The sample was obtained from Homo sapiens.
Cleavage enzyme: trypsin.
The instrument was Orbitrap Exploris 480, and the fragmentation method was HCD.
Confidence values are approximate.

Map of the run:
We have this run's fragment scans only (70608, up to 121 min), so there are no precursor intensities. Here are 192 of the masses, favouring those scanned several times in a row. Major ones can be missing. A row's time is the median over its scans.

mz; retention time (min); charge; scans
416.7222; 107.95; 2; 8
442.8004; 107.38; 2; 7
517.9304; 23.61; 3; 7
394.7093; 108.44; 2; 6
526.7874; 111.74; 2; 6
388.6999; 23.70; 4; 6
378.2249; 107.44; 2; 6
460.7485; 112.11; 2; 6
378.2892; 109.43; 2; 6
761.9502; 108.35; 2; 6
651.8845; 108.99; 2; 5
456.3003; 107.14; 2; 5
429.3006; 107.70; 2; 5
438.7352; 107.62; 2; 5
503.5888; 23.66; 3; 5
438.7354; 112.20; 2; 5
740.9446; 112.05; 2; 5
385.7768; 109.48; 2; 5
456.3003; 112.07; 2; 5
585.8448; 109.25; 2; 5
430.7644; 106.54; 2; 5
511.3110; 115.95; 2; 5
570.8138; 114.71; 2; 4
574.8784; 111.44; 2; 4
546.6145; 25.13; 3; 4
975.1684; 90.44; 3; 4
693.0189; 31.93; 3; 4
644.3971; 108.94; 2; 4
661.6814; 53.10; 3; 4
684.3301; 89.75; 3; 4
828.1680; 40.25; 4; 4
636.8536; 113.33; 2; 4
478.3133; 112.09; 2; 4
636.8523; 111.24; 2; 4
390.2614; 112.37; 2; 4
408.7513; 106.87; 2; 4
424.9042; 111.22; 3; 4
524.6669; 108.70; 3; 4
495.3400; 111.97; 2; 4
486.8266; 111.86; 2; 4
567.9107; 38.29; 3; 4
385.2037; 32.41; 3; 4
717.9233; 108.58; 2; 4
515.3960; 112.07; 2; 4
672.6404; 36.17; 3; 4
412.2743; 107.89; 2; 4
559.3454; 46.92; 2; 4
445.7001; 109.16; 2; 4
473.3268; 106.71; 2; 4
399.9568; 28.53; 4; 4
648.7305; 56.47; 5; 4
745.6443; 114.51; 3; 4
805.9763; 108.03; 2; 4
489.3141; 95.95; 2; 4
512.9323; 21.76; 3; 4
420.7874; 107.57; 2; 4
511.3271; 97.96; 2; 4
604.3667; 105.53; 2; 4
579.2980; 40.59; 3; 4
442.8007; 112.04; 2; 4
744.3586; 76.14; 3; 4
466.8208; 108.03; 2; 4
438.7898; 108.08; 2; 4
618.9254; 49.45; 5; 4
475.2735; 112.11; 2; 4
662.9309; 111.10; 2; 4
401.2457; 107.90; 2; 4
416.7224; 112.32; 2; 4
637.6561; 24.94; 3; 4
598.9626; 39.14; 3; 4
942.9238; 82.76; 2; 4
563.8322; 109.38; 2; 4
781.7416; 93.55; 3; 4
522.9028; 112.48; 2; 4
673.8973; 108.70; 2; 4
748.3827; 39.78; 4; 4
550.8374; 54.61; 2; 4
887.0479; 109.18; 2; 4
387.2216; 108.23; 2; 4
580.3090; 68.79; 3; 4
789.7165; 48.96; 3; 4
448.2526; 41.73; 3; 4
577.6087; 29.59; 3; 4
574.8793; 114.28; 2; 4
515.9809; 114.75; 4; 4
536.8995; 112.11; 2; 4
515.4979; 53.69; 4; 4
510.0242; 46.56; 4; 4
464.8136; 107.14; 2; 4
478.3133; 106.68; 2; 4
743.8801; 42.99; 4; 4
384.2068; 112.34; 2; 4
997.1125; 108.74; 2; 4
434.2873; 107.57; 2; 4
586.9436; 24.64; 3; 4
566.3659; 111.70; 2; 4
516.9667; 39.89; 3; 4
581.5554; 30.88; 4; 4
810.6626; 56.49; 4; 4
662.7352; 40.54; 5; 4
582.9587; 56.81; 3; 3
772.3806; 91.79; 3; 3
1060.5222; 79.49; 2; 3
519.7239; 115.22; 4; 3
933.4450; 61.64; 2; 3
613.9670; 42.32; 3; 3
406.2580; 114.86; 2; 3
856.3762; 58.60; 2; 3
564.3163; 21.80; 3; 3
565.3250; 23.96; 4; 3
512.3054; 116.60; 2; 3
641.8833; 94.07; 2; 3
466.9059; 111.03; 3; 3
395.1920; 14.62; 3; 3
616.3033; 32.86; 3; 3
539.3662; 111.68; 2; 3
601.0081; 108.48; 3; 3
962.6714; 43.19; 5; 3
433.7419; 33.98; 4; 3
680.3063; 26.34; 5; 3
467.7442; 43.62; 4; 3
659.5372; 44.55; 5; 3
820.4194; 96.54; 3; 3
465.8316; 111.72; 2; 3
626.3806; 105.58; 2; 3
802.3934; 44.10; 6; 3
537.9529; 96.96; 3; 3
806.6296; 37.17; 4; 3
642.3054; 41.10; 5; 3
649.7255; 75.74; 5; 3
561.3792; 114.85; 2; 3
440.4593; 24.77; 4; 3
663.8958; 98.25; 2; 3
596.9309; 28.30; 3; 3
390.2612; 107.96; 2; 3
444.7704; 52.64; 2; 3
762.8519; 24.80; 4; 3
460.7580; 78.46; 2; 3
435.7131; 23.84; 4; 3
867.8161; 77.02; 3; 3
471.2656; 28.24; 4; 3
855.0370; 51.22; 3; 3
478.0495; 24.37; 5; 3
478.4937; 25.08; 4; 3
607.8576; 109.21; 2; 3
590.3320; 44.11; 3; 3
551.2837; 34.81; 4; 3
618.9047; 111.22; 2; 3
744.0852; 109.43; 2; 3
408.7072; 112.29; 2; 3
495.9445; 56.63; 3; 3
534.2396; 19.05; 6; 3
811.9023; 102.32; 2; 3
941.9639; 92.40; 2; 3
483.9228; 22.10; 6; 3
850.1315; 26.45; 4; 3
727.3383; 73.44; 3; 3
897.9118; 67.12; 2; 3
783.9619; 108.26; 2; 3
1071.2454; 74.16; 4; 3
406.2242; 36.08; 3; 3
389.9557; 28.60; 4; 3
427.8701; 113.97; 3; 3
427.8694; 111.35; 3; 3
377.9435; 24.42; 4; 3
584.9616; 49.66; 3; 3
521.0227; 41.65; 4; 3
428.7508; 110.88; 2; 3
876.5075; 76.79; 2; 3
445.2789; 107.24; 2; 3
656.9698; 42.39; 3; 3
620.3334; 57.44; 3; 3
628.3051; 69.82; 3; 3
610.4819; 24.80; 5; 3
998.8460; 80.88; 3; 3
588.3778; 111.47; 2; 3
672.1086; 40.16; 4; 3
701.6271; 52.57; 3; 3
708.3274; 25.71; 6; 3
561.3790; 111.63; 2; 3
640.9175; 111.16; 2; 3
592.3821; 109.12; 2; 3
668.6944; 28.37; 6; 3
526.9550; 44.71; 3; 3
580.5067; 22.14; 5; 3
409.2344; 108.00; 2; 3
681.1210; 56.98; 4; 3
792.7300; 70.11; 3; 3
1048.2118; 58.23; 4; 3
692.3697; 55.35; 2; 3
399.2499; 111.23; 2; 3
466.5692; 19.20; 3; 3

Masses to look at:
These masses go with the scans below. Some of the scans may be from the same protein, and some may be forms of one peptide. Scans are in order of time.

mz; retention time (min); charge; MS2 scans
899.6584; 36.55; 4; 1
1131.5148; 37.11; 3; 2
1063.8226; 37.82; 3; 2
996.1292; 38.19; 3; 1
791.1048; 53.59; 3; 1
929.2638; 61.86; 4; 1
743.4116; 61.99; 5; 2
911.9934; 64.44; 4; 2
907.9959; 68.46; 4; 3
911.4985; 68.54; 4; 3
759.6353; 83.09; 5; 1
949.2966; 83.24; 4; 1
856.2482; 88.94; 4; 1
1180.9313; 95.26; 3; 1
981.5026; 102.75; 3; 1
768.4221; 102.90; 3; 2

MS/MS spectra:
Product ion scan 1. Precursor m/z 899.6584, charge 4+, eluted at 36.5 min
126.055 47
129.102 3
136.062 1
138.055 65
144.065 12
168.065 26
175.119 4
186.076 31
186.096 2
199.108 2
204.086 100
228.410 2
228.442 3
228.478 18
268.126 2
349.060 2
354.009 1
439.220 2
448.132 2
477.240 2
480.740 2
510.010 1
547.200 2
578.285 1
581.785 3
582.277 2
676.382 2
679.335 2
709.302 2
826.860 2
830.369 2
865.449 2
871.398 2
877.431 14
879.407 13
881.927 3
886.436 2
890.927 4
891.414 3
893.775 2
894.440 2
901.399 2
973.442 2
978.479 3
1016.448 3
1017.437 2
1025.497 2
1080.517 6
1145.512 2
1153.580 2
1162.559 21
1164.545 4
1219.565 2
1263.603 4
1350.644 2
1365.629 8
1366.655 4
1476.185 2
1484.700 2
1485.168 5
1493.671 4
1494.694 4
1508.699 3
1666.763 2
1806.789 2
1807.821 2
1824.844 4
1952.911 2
Annotated peaks: 175.119 = y1+; 477.240 = y4+; 578.285 = y5+; 679.335 = y6+; 877.431 = y8+; 439.220 = y8++; 978.479 = y9+; 1162.559 = y11+; 581.785 = y11++; 1263.603 = y12+; 1350.644 = y13+; 1508.699 = y15+; 1666.763 = y17+; 1952.911 = y21+; 199.108 = b2+; 480.740 = y9-H2O++; 1807.821 = y19-NH3+; 268.126 = b3-H2O+; 1016.448 = b11-H2O+; 1806.789 = b21-H2O+; 138.055 = HexNAc fragment oxonium; 144.065 = HexNAc fragment oxonium; 168.065 = HexNAc-2H2O oxonium; 186.076 = HexNAc-H2O oxonium; 204.086 = HexNAc oxonium; 1493.671 = Y0++
ID: TPSVSTSESSAGAGTGTGTSTPSTPTTTSQSR with O-linked sugar of composition HexNAc3 (+609.238 Da) (unlocalised) (prob. 90%)
Source protein: Zinc finger protein 362 (ZNF362, Q5T0B9)

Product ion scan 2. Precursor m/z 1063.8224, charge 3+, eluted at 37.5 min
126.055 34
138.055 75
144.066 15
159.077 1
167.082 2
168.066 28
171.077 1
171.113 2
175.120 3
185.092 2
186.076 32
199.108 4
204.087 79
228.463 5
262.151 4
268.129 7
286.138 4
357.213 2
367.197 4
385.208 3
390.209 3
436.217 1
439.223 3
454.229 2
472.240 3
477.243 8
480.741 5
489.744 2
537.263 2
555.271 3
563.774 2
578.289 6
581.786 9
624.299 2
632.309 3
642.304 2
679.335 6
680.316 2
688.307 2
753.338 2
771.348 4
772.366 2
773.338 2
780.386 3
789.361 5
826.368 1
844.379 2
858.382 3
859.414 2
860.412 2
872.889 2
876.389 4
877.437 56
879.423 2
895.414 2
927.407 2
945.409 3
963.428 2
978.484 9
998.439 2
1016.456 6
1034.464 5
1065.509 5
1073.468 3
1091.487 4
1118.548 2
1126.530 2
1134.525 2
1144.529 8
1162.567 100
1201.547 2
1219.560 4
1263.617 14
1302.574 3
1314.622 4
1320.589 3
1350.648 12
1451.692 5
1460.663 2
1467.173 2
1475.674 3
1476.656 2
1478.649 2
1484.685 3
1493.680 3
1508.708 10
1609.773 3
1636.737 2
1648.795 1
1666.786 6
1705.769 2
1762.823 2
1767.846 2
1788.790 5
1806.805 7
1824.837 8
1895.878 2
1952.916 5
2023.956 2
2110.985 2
Annotated peaks: 175.120 = y1+; 262.151 = y2+; 390.209 = y3+; 477.243 = y4+; 578.289 = y5+; 679.335 = y6+; 780.386 = y7+; 877.437 = y8+; 439.223 = y8++; 978.484 = y9+; 489.744 = y9++; 1065.509 = y10+; 1162.567 = y11+; 581.786 = y11++; 1263.617 = y12+; 632.309 = y12++; 1350.648 = y13+; 1451.692 = y14+; 1508.708 = y15+; 1609.773 = y16+; 1666.786 = y17+; 1767.846 = y18+; 1895.878 = y20+; 1952.916 = y21+; 2023.956 = y22+; 2110.985 = y23+; 199.108 = b2+; 286.138 = b3+; 385.208 = b4+; 472.240 = b5+; 789.361 = b8+; 876.389 = b9+; 963.428 = b10+; 1034.464 = b11+; 1091.487 = b12+; 1219.560 = b14+; 1320.589 = b15+; 1478.649 = b17+; 1636.737 = b19+; 859.414 = y8-H2O+; 860.412 = y8-NH3+; 480.741 = y9-H2O++; 1648.795 = y17-H2O+; 268.129 = b3-H2O+; 367.197 = b4-H2O+; 454.229 = b5-H2O+; 555.271 = b6-H2O+; 642.304 = b7-H2O+; 771.348 = b8-H2O+; 858.382 = b9-H2O+; 945.409 = b10-H2O+; 1016.456 = b11-H2O+; 1073.468 = b12-H2O+; 1201.547 = b14-H2O+; 1302.574 = b15-H2O+; 1460.663 = b17-H2O+; 1705.769 = b20-H2O+; 1806.805 = b21-H2O+; 171.113 = a2+; 357.213 = a4+; 138.055 = HexNAc fragment oxonium; 144.066 = HexNAc fragment oxonium; 168.066 = HexNAc-2H2O oxonium; 186.076 = HexNAc-H2O oxonium; 204.087 = HexNAc oxonium; 1493.680 = Y0++; 159.077 = int(SA); 167.082 = int(PS-H2O); 185.092 = int(PS)
ID: TPSVSTSESSAGAGTGTGTSTPSTPTTTSQSR, carrying O-linked sugar of composition HexNAc1 (+203.079 Da) at an undetermined site (prob. 90%)
Source protein: Zinc finger protein 362 (ZNF362, Q5T0B9)

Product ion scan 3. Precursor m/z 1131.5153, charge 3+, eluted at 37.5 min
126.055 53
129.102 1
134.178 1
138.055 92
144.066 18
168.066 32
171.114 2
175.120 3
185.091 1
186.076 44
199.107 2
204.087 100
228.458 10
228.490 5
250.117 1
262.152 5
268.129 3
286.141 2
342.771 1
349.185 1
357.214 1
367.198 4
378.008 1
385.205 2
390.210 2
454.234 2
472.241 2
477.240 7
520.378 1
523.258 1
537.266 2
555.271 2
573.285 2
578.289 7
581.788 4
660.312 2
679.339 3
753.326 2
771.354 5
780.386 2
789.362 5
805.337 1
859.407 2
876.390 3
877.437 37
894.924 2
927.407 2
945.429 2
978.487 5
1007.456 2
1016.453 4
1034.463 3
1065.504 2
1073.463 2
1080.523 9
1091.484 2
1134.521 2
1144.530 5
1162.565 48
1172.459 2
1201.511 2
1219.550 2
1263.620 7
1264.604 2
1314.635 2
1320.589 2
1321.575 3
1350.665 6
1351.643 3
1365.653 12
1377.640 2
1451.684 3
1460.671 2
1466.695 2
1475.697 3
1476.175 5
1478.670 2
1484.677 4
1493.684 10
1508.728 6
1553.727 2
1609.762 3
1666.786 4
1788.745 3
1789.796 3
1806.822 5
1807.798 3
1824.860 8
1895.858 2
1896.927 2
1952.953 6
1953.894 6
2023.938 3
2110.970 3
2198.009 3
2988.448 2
Annotated peaks: 175.120 = y1+; 262.152 = y2+; 390.210 = y3+; 477.240 = y4+; 578.289 = y5+; 679.339 = y6+; 780.386 = y7+; 877.437 = y8+; 978.487 = y9+; 1065.504 = y10+; 1162.565 = y11+; 581.788 = y11++; 1263.620 = y12+; 1350.665 = y13+; 1451.684 = y14+; 1508.728 = y15+; 1609.762 = y16+; 1666.786 = y17+; 1824.860 = y19+; 1895.858 = y20+; 1952.953 = y21+; 2023.938 = y22+; 2110.970 = y23+; 2198.009 = y24+; 199.107 = b2+; 286.141 = b3+; 385.205 = b4+; 472.241 = b5+; 573.285 = b6+; 660.312 = b7+; 789.362 = b8+; 876.390 = b9+; 1034.463 = b11+; 1091.484 = b12+; 1219.550 = b14+; 1320.589 = b15+; 1377.640 = b16+; 1478.670 = b17+; 1807.798 = y19-NH3+; 268.129 = b3-H2O+; 367.198 = b4-H2O+; 454.234 = b5-H2O+; 555.271 = b6-H2O+; 771.354 = b8-H2O+; 945.429 = b10-H2O+; 1016.453 = b11-H2O+; 1073.463 = b12-H2O+; 1144.530 = b13-H2O+; 1201.511 = b14-H2O+; 1460.671 = b17-H2O+; 1806.822 = b21-H2O+; 171.114 = a2+; 357.214 = a4+; 138.055 = HexNAc fragment oxonium; 144.066 = HexNAc fragment oxonium; 168.066 = HexNAc-2H2O oxonium; 186.076 = HexNAc-H2O oxonium; 204.087 = HexNAc oxonium; 1493.684 = Y0++; 185.091 = int(PS)
ID: TPSVSTSESSAGAGTGTGTSTPSTPTTTSQSR with O-linked sugar of composition HexNAc2 (+406.159 Da) (unlocalised) (prob. 90%)
Source protein: Zinc finger protein 362 (ZNF362, Q5T0B9)

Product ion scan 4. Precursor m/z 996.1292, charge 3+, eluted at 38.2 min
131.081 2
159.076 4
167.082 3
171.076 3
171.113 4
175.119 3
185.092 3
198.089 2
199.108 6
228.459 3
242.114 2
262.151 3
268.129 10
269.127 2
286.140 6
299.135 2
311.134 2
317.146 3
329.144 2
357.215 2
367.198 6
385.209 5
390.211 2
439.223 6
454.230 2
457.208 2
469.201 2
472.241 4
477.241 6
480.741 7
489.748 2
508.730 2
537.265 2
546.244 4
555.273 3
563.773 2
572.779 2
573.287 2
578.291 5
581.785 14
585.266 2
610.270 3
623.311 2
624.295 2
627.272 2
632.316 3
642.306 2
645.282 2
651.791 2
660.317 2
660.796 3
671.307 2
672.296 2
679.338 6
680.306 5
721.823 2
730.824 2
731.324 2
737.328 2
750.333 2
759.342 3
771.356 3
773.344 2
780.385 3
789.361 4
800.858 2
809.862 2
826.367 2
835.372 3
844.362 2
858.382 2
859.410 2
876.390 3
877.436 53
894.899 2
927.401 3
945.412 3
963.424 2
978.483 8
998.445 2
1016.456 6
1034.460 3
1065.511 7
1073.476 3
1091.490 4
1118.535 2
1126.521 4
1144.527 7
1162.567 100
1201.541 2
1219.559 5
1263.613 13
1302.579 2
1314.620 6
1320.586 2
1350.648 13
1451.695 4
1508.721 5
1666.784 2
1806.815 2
Annotated peaks: 175.119 = y1+; 262.151 = y2+; 390.211 = y3+; 477.241 = y4+; 578.291 = y5+; 679.338 = y6+; 780.385 = y7+; 877.436 = y8+; 439.223 = y8++; 978.483 = y9+; 489.748 = y9++; 1065.511 = y10+; 1162.567 = y11+; 581.785 = y11++; 1263.613 = y12+; 632.316 = y12++; 1350.648 = y13+; 1451.695 = y14+; 1508.721 = y15+; 1666.784 = y17+; 199.108 = b2+; 286.140 = b3+; 385.209 = b4+; 472.241 = b5+; 573.287 = b6+; 660.317 = b7+; 789.361 = b8+; 876.390 = b9+; 963.424 = b10+; 1034.460 = b11+; 1091.490 = b12+; 1219.559 = b14+; 1320.586 = b15+; 480.741 = y9-H2O++; 572.779 = y11-H2O++; 623.311 = y12-H2O++; 268.129 = b3-H2O+; 367.198 = b4-H2O+; 454.230 = b5-H2O+; 555.273 = b6-H2O+; 642.306 = b7-H2O+; 771.356 = b8-H2O+; 858.382 = b9-H2O+; 945.412 = b10-H2O+; 1016.456 = b11-H2O+; 1073.476 = b12-H2O+; 1201.541 = b14-H2O+; 1302.579 = b15-H2O+; 1806.815 = b21-H2O+; 171.113 = a2+; 357.215 = a4+; 131.081 = int(SA-CO); 159.076 = int(SA); 167.082 = int(PS-H2O); 185.092 = int(PS); 299.135 = int(TSQ-H2O); 317.146 = int(TSQ)
ID: TPSVSTSESSAGAGTGTGTSTPSTPTTTSQSR (prob. 99%)
Source protein: Zinc finger protein 362 (ZNF362, Q5T0B9)

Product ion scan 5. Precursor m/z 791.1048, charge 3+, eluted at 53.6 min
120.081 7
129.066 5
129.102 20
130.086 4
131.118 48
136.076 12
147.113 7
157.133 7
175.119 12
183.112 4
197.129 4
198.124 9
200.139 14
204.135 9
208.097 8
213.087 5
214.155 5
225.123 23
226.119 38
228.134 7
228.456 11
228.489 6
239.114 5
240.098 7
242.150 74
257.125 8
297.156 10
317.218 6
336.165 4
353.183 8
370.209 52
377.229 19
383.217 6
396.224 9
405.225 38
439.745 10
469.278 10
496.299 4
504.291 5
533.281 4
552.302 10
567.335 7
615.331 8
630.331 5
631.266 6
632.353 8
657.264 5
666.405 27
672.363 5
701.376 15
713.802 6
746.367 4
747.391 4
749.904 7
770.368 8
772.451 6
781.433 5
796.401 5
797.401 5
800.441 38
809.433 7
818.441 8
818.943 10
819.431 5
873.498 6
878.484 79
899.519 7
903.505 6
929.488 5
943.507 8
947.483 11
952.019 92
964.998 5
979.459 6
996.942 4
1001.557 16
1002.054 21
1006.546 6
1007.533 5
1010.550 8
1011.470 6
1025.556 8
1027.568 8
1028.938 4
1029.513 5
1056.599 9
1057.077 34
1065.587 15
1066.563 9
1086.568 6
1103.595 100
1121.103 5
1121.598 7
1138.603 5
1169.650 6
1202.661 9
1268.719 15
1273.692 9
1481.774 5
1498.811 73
Annotated peaks: 175.119 = y1+; 383.217 = y3+; 496.299 = y4+; 567.335 = y5+; 666.405 = y6+; 781.433 = y7+; 878.484 = y8+; 439.745 = y8++; 1006.546 = y9+; 1103.595 = y10+; 552.302 = y10++; 1202.661 = y11+; 1273.692 = y12+; 701.376 = y13++; 1498.811 = y14+; 749.904 = y14++; 818.441 = y15++; 952.019 = y18++; 1001.557 = y19++; 1065.587 = y20++; 242.150 = b2+; 370.209 = b3+; 469.278 = b4+; 873.498 = b8+; 1169.650 = b11+; 1268.719 = b12+; 1086.568 = y10-NH3+; 1481.774 = y14-NH3+; 809.433 = y15-H2O++; 943.507 = y18-NH3++; 1057.077 = y20-NH3++; 1121.103 = y21-NH3++; 225.123 = b2-NH3+; 353.183 = b3-NH3+; 214.155 = a2+; 197.129 = int(VP); 198.124 = int(PQ-CO); 200.139 = int(QV-CO); 213.087 = int(PD); 226.119 = int(PQ); 228.134 = int(QV); 257.125 = int(QQ); 297.156 = int(PQA); 396.224 = int(PQAV); 405.225 = int(PGLH); 818.943 = y15++ iso1; 1002.054 = y19++ iso1; 1121.598 = y21-NH3++ iso1
ID: LQQVPGLHPQAVPQPDVALHAR (prob. 99%)
Source protein: Zinc finger protein 362 (ZNF362, Q5T0B9)

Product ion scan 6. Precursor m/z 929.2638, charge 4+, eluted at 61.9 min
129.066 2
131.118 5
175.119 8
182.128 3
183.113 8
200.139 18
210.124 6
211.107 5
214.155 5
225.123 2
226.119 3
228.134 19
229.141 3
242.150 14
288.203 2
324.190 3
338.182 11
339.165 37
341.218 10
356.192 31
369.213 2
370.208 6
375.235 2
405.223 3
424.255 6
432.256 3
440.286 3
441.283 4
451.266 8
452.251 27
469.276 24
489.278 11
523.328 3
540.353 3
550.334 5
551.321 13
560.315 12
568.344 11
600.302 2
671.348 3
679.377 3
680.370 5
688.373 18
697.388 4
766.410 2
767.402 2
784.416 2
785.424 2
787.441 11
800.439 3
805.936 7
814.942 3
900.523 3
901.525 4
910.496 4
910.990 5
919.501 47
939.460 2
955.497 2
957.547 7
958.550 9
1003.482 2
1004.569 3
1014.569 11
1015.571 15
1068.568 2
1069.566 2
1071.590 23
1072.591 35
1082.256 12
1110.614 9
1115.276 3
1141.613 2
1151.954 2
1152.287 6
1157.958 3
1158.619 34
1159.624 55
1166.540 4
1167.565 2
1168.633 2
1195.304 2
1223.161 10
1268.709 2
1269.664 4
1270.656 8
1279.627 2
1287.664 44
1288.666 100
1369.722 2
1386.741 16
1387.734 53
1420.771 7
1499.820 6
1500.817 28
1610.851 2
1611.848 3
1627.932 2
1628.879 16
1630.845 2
Annotated peaks: 175.119 = y1+; 1004.569 = y10+; 1110.614 = y22++; 1223.161 = y24++; 1420.771 = y28++; 1082.256 = y32+++; 1115.276 = y33+++; 1157.958 = y34+++; 242.150 = b2+; 370.208 = b3+; 469.276 = b4+; 1268.709 = b12+; 1499.820 = y15-NH3+; 225.123 = b2-NH3+; 451.266 = b4-H2O+; 452.251 = b4-NH3+; 1168.633 = b22-NH3++; 1610.851 = b32-NH3++; 214.155 = a2+; 441.283 = a4+; 228.134 = int(GLG); 341.218 = int(GLGL); 356.192 = int(QQV); 405.223 = int(PGLH); 1500.817 = y15-NH3+ iso1
ID: LQQVPGLHPQAVPQPDVALHARPATSTVTGLGLSTR at M+1 (prob. 90%)
Source protein: Zinc finger protein 362 (ZNF362, Q5T0B9)

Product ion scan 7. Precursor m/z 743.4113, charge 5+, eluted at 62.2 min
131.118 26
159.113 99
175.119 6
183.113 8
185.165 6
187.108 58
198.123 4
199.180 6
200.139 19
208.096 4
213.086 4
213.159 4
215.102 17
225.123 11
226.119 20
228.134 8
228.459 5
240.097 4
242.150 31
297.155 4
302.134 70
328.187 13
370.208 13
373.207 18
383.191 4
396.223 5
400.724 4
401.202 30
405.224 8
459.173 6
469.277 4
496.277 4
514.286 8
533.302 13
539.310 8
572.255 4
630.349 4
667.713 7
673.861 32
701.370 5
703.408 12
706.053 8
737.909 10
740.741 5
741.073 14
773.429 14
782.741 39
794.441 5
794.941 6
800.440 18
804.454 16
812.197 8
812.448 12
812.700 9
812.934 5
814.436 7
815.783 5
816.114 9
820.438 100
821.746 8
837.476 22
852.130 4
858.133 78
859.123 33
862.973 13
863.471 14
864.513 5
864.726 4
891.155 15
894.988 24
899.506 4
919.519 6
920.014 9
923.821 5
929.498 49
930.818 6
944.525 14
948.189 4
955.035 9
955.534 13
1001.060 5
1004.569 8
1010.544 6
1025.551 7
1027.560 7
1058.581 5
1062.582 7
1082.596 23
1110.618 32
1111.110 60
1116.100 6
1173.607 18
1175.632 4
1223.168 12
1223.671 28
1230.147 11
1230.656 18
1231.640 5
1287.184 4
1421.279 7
Relative to scan 5, the neutral mass is about 1341.73 Da heavier. Recurring here: that scan's b2+, b3+, b4+ and y1+. Shifted by that mass, divided by the ion's charge: that scan's y8++ to 1110.618 (y22++ here), y10++ to 1223.168 (y24++ here).
Annotated peaks: 175.119 = y1+; 533.302 = y5+; 703.408 = y7+; 804.454 = y8+; 1004.569 = y10+; 794.441 = y16++; 862.973 = y17++; 919.519 = y18++; 955.035 = y19++; 1110.618 = y22++; 740.741 = y22+++; 1223.168 = y24++; 815.783 = y24+++; 242.150 = b2+; 370.208 = b3+; 469.277 = b4+; 1175.632 = y12-NH3+; 225.123 = b2-NH3+; 929.498 = b18-H2O++; 741.073 = y22+++ iso1; 794.941 = y16++ iso1; 816.114 = y24+++ iso1; 863.471 = y17++ iso1; 920.014 = y18++ iso1; 955.534 = y19++ iso1; 1223.671 = y24++ iso1
ID: LQQVPGLHPQAVPQPDVALHARPATSTVTGLGLSTR (prob. 90%)
Source protein: Zinc finger protein 362 (ZNF362, Q5T0B9)

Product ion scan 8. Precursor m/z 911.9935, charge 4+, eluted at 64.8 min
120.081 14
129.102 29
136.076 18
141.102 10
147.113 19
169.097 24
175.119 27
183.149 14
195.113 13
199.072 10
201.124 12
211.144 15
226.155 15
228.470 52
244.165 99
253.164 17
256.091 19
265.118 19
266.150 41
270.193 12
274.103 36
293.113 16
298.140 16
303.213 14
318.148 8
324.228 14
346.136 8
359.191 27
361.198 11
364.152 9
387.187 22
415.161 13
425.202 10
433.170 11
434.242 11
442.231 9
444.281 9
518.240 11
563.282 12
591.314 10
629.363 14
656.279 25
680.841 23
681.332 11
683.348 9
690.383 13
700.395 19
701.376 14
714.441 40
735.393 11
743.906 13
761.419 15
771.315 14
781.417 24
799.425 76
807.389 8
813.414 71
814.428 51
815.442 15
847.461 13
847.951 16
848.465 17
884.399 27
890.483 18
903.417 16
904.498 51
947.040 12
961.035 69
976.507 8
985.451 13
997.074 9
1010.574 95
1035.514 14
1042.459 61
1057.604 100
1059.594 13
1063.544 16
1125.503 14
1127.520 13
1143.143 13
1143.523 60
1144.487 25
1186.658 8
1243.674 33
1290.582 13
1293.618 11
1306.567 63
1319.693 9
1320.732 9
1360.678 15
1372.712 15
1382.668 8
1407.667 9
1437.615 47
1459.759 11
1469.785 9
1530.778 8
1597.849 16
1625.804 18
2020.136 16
Annotated peaks: 147.113 = y1+; 244.165 = y2+; 444.281 = y4+; 591.314 = y5+; 690.383 = y6+; 761.419 = y7+; 976.507 = y9+; 1063.544 = y10+; 1360.678 = y13+; 680.841 = y13++; 1625.804 = y16+; 813.414 = y16++; 270.193 = b2+; 201.124 = b5+++; 714.441 = b6+; 1469.785 = b14+; 735.393 = b14++; 1597.849 = b15+; 799.425 = b15++; 847.951 = b16++; 904.498 = b17++; 961.035 = b18++; 2020.136 = b19+; 1010.574 = b19++; 1143.143 = b22++; 890.483 = b26+++; 129.102 = y1-H2O+; 226.155 = y2-H2O+; 781.417 = y16-CH4SO++; 253.164 = b2-NH3+; 175.119 = b3-H2O++; 266.150 = int(PPA); 298.140 = int(PAE); 318.148 = int(AVM[Oxidation]); 324.228 = int(PLL); 434.242 = int(PPAPA); 563.282 = int(PPAPAE)
ID: IRPPHLPPTSASSQQPLLVPPAPAESSQAVM[Oxidation]SLPK (prob. 99%)
Source protein: Zinc finger protein 362 (ZNF362, Q5T0B9)

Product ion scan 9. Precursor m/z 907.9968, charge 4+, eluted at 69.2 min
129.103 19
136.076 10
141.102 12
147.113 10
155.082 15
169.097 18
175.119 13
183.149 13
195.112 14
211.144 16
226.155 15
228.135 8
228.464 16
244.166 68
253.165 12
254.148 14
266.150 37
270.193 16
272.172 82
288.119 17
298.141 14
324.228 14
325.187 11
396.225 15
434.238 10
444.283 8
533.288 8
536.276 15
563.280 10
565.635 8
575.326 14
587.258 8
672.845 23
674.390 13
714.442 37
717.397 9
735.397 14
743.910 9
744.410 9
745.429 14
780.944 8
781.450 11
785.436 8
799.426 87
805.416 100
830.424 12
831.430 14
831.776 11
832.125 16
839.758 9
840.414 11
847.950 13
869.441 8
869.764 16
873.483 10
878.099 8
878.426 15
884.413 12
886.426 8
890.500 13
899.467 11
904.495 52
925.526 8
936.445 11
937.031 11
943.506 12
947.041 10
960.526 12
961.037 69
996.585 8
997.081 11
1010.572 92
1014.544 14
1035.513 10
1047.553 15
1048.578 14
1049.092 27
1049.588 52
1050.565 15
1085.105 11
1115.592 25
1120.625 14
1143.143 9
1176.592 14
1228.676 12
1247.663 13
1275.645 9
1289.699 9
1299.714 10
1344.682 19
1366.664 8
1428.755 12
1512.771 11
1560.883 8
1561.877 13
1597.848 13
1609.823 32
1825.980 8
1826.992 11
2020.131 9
Relative to scan 8, this peptide measures about 15.99 Da lighter. Recurring here: scan 8's b17++, b18++, b19+, b19++, b22++, y1+, y2+ and y4+. Moved by the same mass: scan 8's y5+ to 575.326, y6+ to 674.390, y7+ to 745.429, y9+ to 960.526, y10+ to 1047.553.
Annotated peaks: 147.113 = y1+; 244.166 = y2+; 444.283 = y4+; 575.326 = y5+; 674.390 = y6+; 745.429 = y7+; 873.483 = y8+; 960.526 = y9+; 1047.553 = y10+; 1176.592 = y11+; 1344.682 = y13+; 672.845 = y13++; 1512.771 = y15+; 1609.823 = y16+; 805.416 = y16++; 270.193 = b2+; 714.442 = b6+; 735.397 = b14++; 1597.848 = b15+; 799.426 = b15++; 533.288 = b15+++; 847.950 = b16++; 565.635 = b16+++; 904.495 = b17++; 961.037 = b18++; 2020.131 = b19+; 1010.572 = b19++; 1143.143 = b22++; 129.103 = y1-H2O+; 226.155 = y2-H2O+; 253.165 = b2-NH3+; 175.119 = b3-H2O++; 141.102 = int(PA-CO); 169.097 = int(PA); 183.149 = int(LP-CO); 195.112 = int(PP); 211.144 = int(LP); 266.150 = int(PPA); 288.119 = int(AES); 298.141 = int(PAE); 324.228 = int(PLL); 434.238 = int(PPAPA); 563.280 = int(PPAPAE)
ID: IRPPHLPPTSASSQQPLLVPPAPAESSQAVMSLPK (prob. 99%)
Source protein: Zinc finger protein 362 (ZNF362, Q5T0B9)

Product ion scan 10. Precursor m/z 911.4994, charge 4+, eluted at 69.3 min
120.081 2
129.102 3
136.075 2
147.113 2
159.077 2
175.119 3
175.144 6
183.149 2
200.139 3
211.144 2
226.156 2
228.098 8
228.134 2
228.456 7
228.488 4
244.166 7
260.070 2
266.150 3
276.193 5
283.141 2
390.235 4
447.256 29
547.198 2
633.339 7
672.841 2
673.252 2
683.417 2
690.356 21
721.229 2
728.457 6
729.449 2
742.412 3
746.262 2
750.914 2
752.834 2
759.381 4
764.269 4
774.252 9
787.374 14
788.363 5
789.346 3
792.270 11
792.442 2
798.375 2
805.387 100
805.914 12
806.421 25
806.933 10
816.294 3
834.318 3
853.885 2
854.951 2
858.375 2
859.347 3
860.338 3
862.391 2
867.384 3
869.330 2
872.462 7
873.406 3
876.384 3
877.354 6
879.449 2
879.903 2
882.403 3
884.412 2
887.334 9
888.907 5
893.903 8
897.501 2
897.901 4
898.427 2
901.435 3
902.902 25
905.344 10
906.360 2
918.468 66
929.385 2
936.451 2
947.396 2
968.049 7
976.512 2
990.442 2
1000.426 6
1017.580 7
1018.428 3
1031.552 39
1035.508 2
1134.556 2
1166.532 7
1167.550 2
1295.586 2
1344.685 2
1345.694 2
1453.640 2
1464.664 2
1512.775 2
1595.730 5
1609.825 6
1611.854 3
Annotated peaks: 147.113 = y1+; 244.166 = y2+; 1344.685 = y13+; 672.841 = y13++; 1512.775 = y15+; 1609.825 = y16+; 728.457 = b6+; 742.412 = b14++; 1611.854 = b15+; 968.049 = b18++; 1017.580 = b19++; 129.102 = y1-H2O+; 226.156 = y2-H2O+; 1345.694 = y13+ iso1
ID: IR[Methyl]PPHLPPTSASSQQPLLVPPAPAESSQAVMSLPK (prob. 35%)
Source protein: Zinc finger protein 362 (ZNF362, Q5T0B9), if the peptide is right

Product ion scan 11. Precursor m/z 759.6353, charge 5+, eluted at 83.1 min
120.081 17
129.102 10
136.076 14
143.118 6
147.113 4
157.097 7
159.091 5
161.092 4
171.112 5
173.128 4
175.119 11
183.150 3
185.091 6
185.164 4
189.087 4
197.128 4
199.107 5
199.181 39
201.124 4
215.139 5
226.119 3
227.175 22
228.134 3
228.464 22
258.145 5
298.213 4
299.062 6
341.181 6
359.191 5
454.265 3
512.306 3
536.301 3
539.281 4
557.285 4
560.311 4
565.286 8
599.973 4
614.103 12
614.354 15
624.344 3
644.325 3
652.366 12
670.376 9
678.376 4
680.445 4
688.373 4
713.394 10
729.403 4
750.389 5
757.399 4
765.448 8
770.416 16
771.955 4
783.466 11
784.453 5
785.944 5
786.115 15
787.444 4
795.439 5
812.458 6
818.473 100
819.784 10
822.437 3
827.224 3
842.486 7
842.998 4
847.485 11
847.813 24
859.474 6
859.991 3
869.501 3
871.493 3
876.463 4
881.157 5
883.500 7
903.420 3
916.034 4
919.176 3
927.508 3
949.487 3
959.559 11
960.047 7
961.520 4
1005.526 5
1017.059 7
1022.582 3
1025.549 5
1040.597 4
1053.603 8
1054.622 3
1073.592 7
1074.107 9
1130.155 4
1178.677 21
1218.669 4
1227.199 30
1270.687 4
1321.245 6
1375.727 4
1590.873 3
Annotated peaks: 175.119 = y1+; 713.394 = y6+; 770.416 = y7+; 883.500 = y8+; 1053.603 = y10+; 624.344 = y12++; 1375.727 = y13+; 688.373 = y13++; 795.439 = y15++; 859.474 = y16++; 916.034 = y17++; 959.559 = y18++; 1017.059 = y19++; 678.376 = y19+++; 1073.592 = y20++; 1130.155 = y21++; 1178.677 = y22++; 786.115 = y22+++; 1227.199 = y23++; 818.473 = y23+++; 847.485 = y24+++; 1321.245 = y25++; 881.157 = y25+++; 227.175 = b2+; 298.213 = b3+; 670.376 = b7+; 783.466 = b8+; 1040.597 = b11+; 1218.669 = y23-NH3++; 454.265 = b5-H2O+; 652.366 = b7-H2O+; 765.448 = b8-H2O+; 1022.582 = b11-H2O+; 199.181 = a2+; 143.118 = int(GI-CO); 157.097 = int(SP-CO); 161.092 = int(TS-CO); 171.112 = int(GI); 173.128 = int(IS-CO); 185.091 = int(SP); 189.087 = int(TS); 197.128 = int(TL-H2O); 199.107 = int(PT); 201.124 = int(IS); 215.139 = int(TL); 258.145 = int(ISG); 359.191 = int(IASS); 512.306 = int(PTLIS); 539.281 = int(PPKSE); 847.813 = y24+++ iso1
ID: LIASSPTLISGITSPPLLDSIKTIQGHGLLGPPKSER (prob. 99%)
Source protein: Zinc finger protein 362 (ZNF362, Q5T0B9)

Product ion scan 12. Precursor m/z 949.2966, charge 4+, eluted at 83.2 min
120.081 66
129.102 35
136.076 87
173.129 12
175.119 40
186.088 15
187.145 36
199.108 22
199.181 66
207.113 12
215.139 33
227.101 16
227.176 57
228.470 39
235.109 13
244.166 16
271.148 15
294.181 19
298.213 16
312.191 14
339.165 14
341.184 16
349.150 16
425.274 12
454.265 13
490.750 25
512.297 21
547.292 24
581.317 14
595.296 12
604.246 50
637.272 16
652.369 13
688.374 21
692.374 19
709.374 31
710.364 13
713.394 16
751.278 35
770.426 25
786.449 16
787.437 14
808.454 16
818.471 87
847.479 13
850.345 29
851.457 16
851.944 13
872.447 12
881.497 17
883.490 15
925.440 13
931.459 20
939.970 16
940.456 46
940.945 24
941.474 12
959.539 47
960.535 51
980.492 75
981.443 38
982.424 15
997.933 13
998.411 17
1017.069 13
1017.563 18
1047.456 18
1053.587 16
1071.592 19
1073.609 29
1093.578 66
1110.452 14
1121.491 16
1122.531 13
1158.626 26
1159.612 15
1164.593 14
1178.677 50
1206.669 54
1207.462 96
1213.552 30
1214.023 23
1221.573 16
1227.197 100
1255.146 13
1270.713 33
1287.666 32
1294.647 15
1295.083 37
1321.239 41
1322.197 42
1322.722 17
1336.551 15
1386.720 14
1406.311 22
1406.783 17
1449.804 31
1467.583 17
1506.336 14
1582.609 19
Same neutral mass as scan 11, in a different charge state and at about the same time. The peaks in common include scan 11's y18++, y19++, y20++, y22++, y23++, y23+++, y24+++ and y25++.
Annotated peaks: 175.119 = y1+; 713.394 = y6+; 770.426 = y7+; 883.490 = y8+; 1053.587 = y10+; 688.374 = y13++; 959.539 = y18++; 1017.069 = y19++; 1073.609 = y20++; 1178.677 = y22++; 1227.197 = y23++; 818.471 = y23+++; 1270.713 = y24++; 847.479 = y24+++; 1321.239 = y25++; 1406.311 = y27++; 1449.804 = y28++; 1506.336 = y29++; 227.176 = b2+; 298.213 = b3+; 786.449 = y15-H2O++; 454.265 = b5-H2O+; 652.369 = b7-H2O+; 199.181 = a2+; 294.181 = int(PTL-H2O); 312.191 = int(PTL); 425.274 = int(PTLI); 1017.563 = y19++ iso1
ID: LIASSPTLISGITSPPLLDSIKTIQGHGLLGPPKSER (prob. 90%)
Source protein: Zinc finger protein 362 (ZNF362, Q5T0B9)

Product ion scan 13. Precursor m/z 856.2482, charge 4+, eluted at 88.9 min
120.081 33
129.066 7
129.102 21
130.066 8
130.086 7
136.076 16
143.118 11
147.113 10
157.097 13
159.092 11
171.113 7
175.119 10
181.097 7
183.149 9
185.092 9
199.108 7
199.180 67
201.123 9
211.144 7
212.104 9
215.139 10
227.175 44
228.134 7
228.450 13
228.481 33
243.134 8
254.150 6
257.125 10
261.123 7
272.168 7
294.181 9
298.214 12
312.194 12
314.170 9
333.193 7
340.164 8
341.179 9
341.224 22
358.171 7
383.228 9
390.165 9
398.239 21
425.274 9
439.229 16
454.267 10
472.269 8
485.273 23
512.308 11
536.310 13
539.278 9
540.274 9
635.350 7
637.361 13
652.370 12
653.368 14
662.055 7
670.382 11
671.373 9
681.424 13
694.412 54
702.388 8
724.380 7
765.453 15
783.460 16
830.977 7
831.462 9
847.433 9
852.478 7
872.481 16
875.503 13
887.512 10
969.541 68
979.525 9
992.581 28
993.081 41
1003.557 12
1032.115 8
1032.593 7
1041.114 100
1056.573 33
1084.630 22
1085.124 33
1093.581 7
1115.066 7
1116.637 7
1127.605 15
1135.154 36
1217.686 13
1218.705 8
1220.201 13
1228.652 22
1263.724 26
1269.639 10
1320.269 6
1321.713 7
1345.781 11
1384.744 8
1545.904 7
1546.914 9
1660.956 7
Compared with scan 11, this peptide measures about 372.18 Da lighter. The peaks in common include that scan's b2+, b3+, b7+ and b8+. Moved by the same mass, divided by the ion's charge: scan 11's y6+ to 341.224 (y3+ here), y7+ to 398.239 (y4+ here), y10+ to 681.424 (y7+ here), y13+ to 1003.557 (y10+ here), y19++ to 830.977 (y16++ here).
Annotated peaks: 147.113 = y1+; 341.224 = y3+; 171.113 = y3++; 398.239 = y4+; 681.424 = y7+; 875.503 = y9+; 1003.557 = y10+; 1116.637 = y11+; 1217.686 = y12+; 1345.781 = y13+; 1545.904 = y15+; 1660.956 = y16+; 830.977 = y16++; 887.512 = y17++; 992.581 = y19++; 662.055 = y19+++; 1041.114 = y20++; 694.412 = y20+++; 1084.630 = y21++; 1135.154 = y22++; 1220.201 = y24++; 1263.724 = y25++; 1320.269 = y26++; 227.175 = b2+; 298.214 = b3+; 472.269 = b5+; 670.382 = b7+; 783.460 = b8+; 129.102 = y1-H2O+; 130.086 = y1-NH3+; 1032.115 = y20-H2O++; 1032.593 = y20-NH3++; 454.267 = b5-H2O+; 652.370 = b7-H2O+; 765.453 = b8-H2O+; 199.180 = a2+; 157.097 = int(SP-CO); 181.097 = int(PT-H2O); 183.149 = int(PL-CO); 185.092 = int(SP); 199.108 = int(PT); 201.123 = int(IS); 211.144 = int(PL); 215.139 = int(TL); 294.181 = int(PTL-H2O); 312.194 = int(PTL); 425.274 = int(PTLI); 512.308 = int(PTLIS); 536.310 = int(PPLLD); 993.081 = y19++ iso1; 1085.124 = y21++ iso1; 1546.914 = y15+ iso1
ID: LIASSPTLISGITSPPLLDSIKTIQGHGLLGPPK (prob. 99%)
Source protein: Zinc finger protein 362 (ZNF362, Q5T0B9)
Another precursor seems to contribute: AGQTVTIWAANAGVTASPPTDLIWK, charge 3, m/z 856.79; its peaks: 129.066 = b2+; 257.125 = b3+; 333.193 = y2+; 358.171 = b4+; 671.373 = b7+; 872.481 = y7+; 969.541 = y8+; 1056.573 = y9+; 1127.605 = y10+; 1228.652 = y11+; 1384.744 = y13+

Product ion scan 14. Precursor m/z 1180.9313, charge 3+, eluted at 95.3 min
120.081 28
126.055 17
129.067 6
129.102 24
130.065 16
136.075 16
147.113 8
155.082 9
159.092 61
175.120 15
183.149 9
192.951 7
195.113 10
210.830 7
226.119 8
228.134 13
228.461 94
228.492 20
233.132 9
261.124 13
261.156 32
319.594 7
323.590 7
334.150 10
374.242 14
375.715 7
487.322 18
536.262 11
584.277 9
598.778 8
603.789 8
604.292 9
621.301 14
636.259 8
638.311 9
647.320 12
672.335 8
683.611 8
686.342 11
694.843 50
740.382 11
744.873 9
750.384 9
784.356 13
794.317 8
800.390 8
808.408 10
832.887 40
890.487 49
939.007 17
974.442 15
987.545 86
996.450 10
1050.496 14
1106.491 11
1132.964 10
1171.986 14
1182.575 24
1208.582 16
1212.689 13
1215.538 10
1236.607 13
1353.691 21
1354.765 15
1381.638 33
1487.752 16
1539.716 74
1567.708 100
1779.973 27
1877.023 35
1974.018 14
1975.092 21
Annotated peaks: 147.113 = y1+; 261.156 = y2+; 374.242 = y3+; 487.322 = y4+; 1779.973 = y16+; 890.487 = y16++; 1877.023 = y17+; 939.007 = y17++; 987.545 = y18++; 974.442 = b8+; 536.262 = b9++; 1381.638 = b11+; 1567.708 = b12+; 784.356 = b12++; 832.887 = b13++; 129.102 = y1-H2O+; 1539.716 = a12+; 195.113 = int(PP); 228.134 = int(NL); 261.124 = int(PY); 740.382 = int(PR[Methyl]FNNP); 120.081 = immonium F; 136.075 = immonium Y; 159.092 = immonium W
ID: MAEPR[Methyl]FNNPYFWPPPPTMPSQLDNLVLINK (prob. 25%); alternatively MAE[Methyl]PRFNNPYFWPPPPTMPSQLDNLVLINK (prob. 15%)
Source protein: Zinc finger protein 362 (ZNF362, Q5T0B9), if the peptide is right

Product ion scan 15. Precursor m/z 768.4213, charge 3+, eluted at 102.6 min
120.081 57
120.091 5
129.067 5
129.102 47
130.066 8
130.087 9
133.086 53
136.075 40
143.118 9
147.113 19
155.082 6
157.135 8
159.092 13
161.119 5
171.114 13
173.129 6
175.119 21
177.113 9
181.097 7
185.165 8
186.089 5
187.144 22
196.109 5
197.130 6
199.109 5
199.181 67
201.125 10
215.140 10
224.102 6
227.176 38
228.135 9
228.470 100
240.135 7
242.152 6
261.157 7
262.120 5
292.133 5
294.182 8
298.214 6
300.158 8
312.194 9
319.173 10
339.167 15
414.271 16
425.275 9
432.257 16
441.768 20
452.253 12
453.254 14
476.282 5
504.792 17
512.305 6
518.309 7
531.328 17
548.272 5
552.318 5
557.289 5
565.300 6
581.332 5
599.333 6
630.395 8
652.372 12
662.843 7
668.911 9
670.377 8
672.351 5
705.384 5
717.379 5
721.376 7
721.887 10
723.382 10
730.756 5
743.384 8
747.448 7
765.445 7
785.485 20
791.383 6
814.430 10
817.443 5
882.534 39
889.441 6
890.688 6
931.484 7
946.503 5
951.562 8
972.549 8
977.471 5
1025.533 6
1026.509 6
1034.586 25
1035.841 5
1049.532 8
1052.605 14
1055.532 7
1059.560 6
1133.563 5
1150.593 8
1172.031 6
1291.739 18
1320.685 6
Compared with scan 13, the neutral mass is about 1118.72 Da lighter. The peaks in common include scan 13's b2+, b3+, b7+ and y1+.
Annotated peaks: 147.113 = y1+; 785.485 = y7+; 882.534 = y8+; 441.768 = y8++; 1049.532 = y9+; 1150.593 = y10+; 1320.685 = y12+; 817.443 = y15++; 227.176 = b2+; 298.214 = b3+; 670.377 = b7+; 129.102 = y1-H2O+; 130.087 = y1-NH3+; 951.562 = y9-H3PO4+; 476.282 = y9-H3PO4++; 1052.605 = y10-H3PO4+; 1133.563 = y10-NH3+; 652.372 = b7-H2O+; 765.445 = b8-H2O+; 199.181 = a2+; 294.182 = int(PTL-H2O); 312.194 = int(PTL); 425.275 = int(PTLI)
ID: LIASSPTLISGITS[Phospho]PPLLDSIK (prob. 90%)
Source protein: Zinc finger protein 362 (ZNF362, Q5T0B9)

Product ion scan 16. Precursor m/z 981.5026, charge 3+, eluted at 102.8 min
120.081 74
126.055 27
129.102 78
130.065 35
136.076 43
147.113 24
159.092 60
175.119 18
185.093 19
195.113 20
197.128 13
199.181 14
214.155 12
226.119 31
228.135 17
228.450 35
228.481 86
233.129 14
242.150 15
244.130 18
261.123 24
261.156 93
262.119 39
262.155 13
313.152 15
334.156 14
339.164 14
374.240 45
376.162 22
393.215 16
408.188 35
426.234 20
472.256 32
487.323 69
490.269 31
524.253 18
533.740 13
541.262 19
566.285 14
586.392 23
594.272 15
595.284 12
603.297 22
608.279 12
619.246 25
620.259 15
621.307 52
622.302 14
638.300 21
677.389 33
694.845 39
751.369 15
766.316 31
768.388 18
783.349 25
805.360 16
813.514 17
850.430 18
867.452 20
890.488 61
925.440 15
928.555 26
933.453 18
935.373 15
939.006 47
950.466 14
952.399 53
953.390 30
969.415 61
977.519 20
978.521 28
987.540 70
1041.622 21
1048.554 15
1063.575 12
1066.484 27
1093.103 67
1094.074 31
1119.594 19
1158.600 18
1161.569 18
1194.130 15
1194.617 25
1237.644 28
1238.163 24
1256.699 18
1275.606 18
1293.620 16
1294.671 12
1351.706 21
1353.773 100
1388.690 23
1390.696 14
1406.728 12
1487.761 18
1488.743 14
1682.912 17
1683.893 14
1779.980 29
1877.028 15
Annotated peaks: 147.113 = y1+; 261.156 = y2+; 374.240 = y3+; 487.323 = y4+; 586.392 = y5+; 813.514 = y7+; 928.555 = y8+; 1041.622 = y9+; 1353.773 = y12+; 677.389 = y12++; 1682.912 = y15+; 1779.980 = y16+; 890.488 = y16++; 1877.028 = y17+; 939.006 = y17++; 987.540 = y18++; 262.119 = b2+; 376.162 = b3+; 783.349 = b6+; 969.415 = b7+; 1066.484 = b8+; 129.102 = y1-H2O+; 244.130 = y2-NH3+; 619.246 = b5-NH3+; 766.316 = b6-NH3+; 952.399 = b7-NH3+; 185.093 = int(PS); 195.113 = int(PP); 214.155 = int(QL-CO); 228.135 = int(NL); 233.129 = int(PY-CO); 242.150 = int(QL); 261.123 = int(PY); 313.152 = int(PSQ); 334.156 = int(FW); 393.215 = int(PPPT); 408.188 = int(PYF); 426.234 = int(PSQL); 490.269 = int(PPPPT); 524.253 = int(PPPTM); 541.262 = int(PSQLD); 594.272 = int(PYFW); 621.307 = int(PPPPTM); 120.081 = immonium F; 136.076 = immonium Y; 159.092 = immonium W
ID: FNNPYFWPPPPTMPSQLDNLVLINK (prob. 99%)
Source protein: Zinc finger protein 362 (ZNF362, Q5T0B9)

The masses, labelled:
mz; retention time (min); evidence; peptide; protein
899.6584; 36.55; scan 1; TPSVSTSESSAGAGTGTGTSTPSTPTTTSQSR and O-linked sugar of composition HexNAc3 (+609.238 Da), position not fixed by the fragments; ZNF362
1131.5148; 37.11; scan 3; TPSVSTSESSAGAGTGTGTSTPSTPTTTSQSR with O-linked sugar of composition HexNAc2 (+406.159 Da); the site is not settled; ZNF362
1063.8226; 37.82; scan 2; TPSVSTSESSAGAGTGTGTSTPSTPTTTSQSR and O-linked sugar of composition HexNAc1 (+203.079 Da), position not fixed by the fragments; ZNF362
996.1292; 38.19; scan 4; TPSVSTSESSAGAGTGTGTSTPSTPTTTSQSR; ZNF362
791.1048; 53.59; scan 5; LQQVPGLHPQAVPQPDVALHAR; ZNF362
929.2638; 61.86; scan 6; LQQVPGLHPQAVPQPDVALHARPATSTVTGLGLSTR at M+1; ZNF362
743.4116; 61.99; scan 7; LQQVPGLHPQAVPQPDVALHARPATSTVTGLGLSTR; ZNF362
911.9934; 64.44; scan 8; IRPPHLPPTSASSQQPLLVPPAPAESSQAVM[Oxidation]SLPK; ZNF362
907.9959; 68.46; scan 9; IRPPHLPPTSASSQQPLLVPPAPAESSQAVMSLPK; ZNF362
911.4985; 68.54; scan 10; IR[Methyl]PPHLPPTSASSQQPLLVPPAPAESSQAVMSLPK (only a guess); ZNF362, if the peptide is right
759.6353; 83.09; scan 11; LIASSPTLISGITSPPLLDSIKTIQGHGLLGPPKSER; ZNF362
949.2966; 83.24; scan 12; LIASSPTLISGITSPPLLDSIKTIQGHGLLGPPKSER; ZNF362
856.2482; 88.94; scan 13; LIASSPTLISGITSPPLLDSIKTIQGHGLLGPPK; ZNF362
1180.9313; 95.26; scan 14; MAEPR[Methyl]FNNPYFWPPPPTMPSQLDNLVLINK (only a guess); ZNF362, if the peptide is right
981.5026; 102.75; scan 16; FNNPYFWPPPPTMPSQLDNLVLINK; ZNF362
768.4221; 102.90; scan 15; LIASSPTLISGITS[Phospho]PPLLDSIK; ZNF362

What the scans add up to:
- Scans 1, 2, 3, 4, 5, 6, 7, 8, 9, 11, 12, 13, 15 and 16: 8 peptides of Zinc finger protein 362 (ZNF362, Q5T0B9). These scans cover residues 19-43 and 53-192 of its 420 residues. Scans 10 and 14 may belong here too.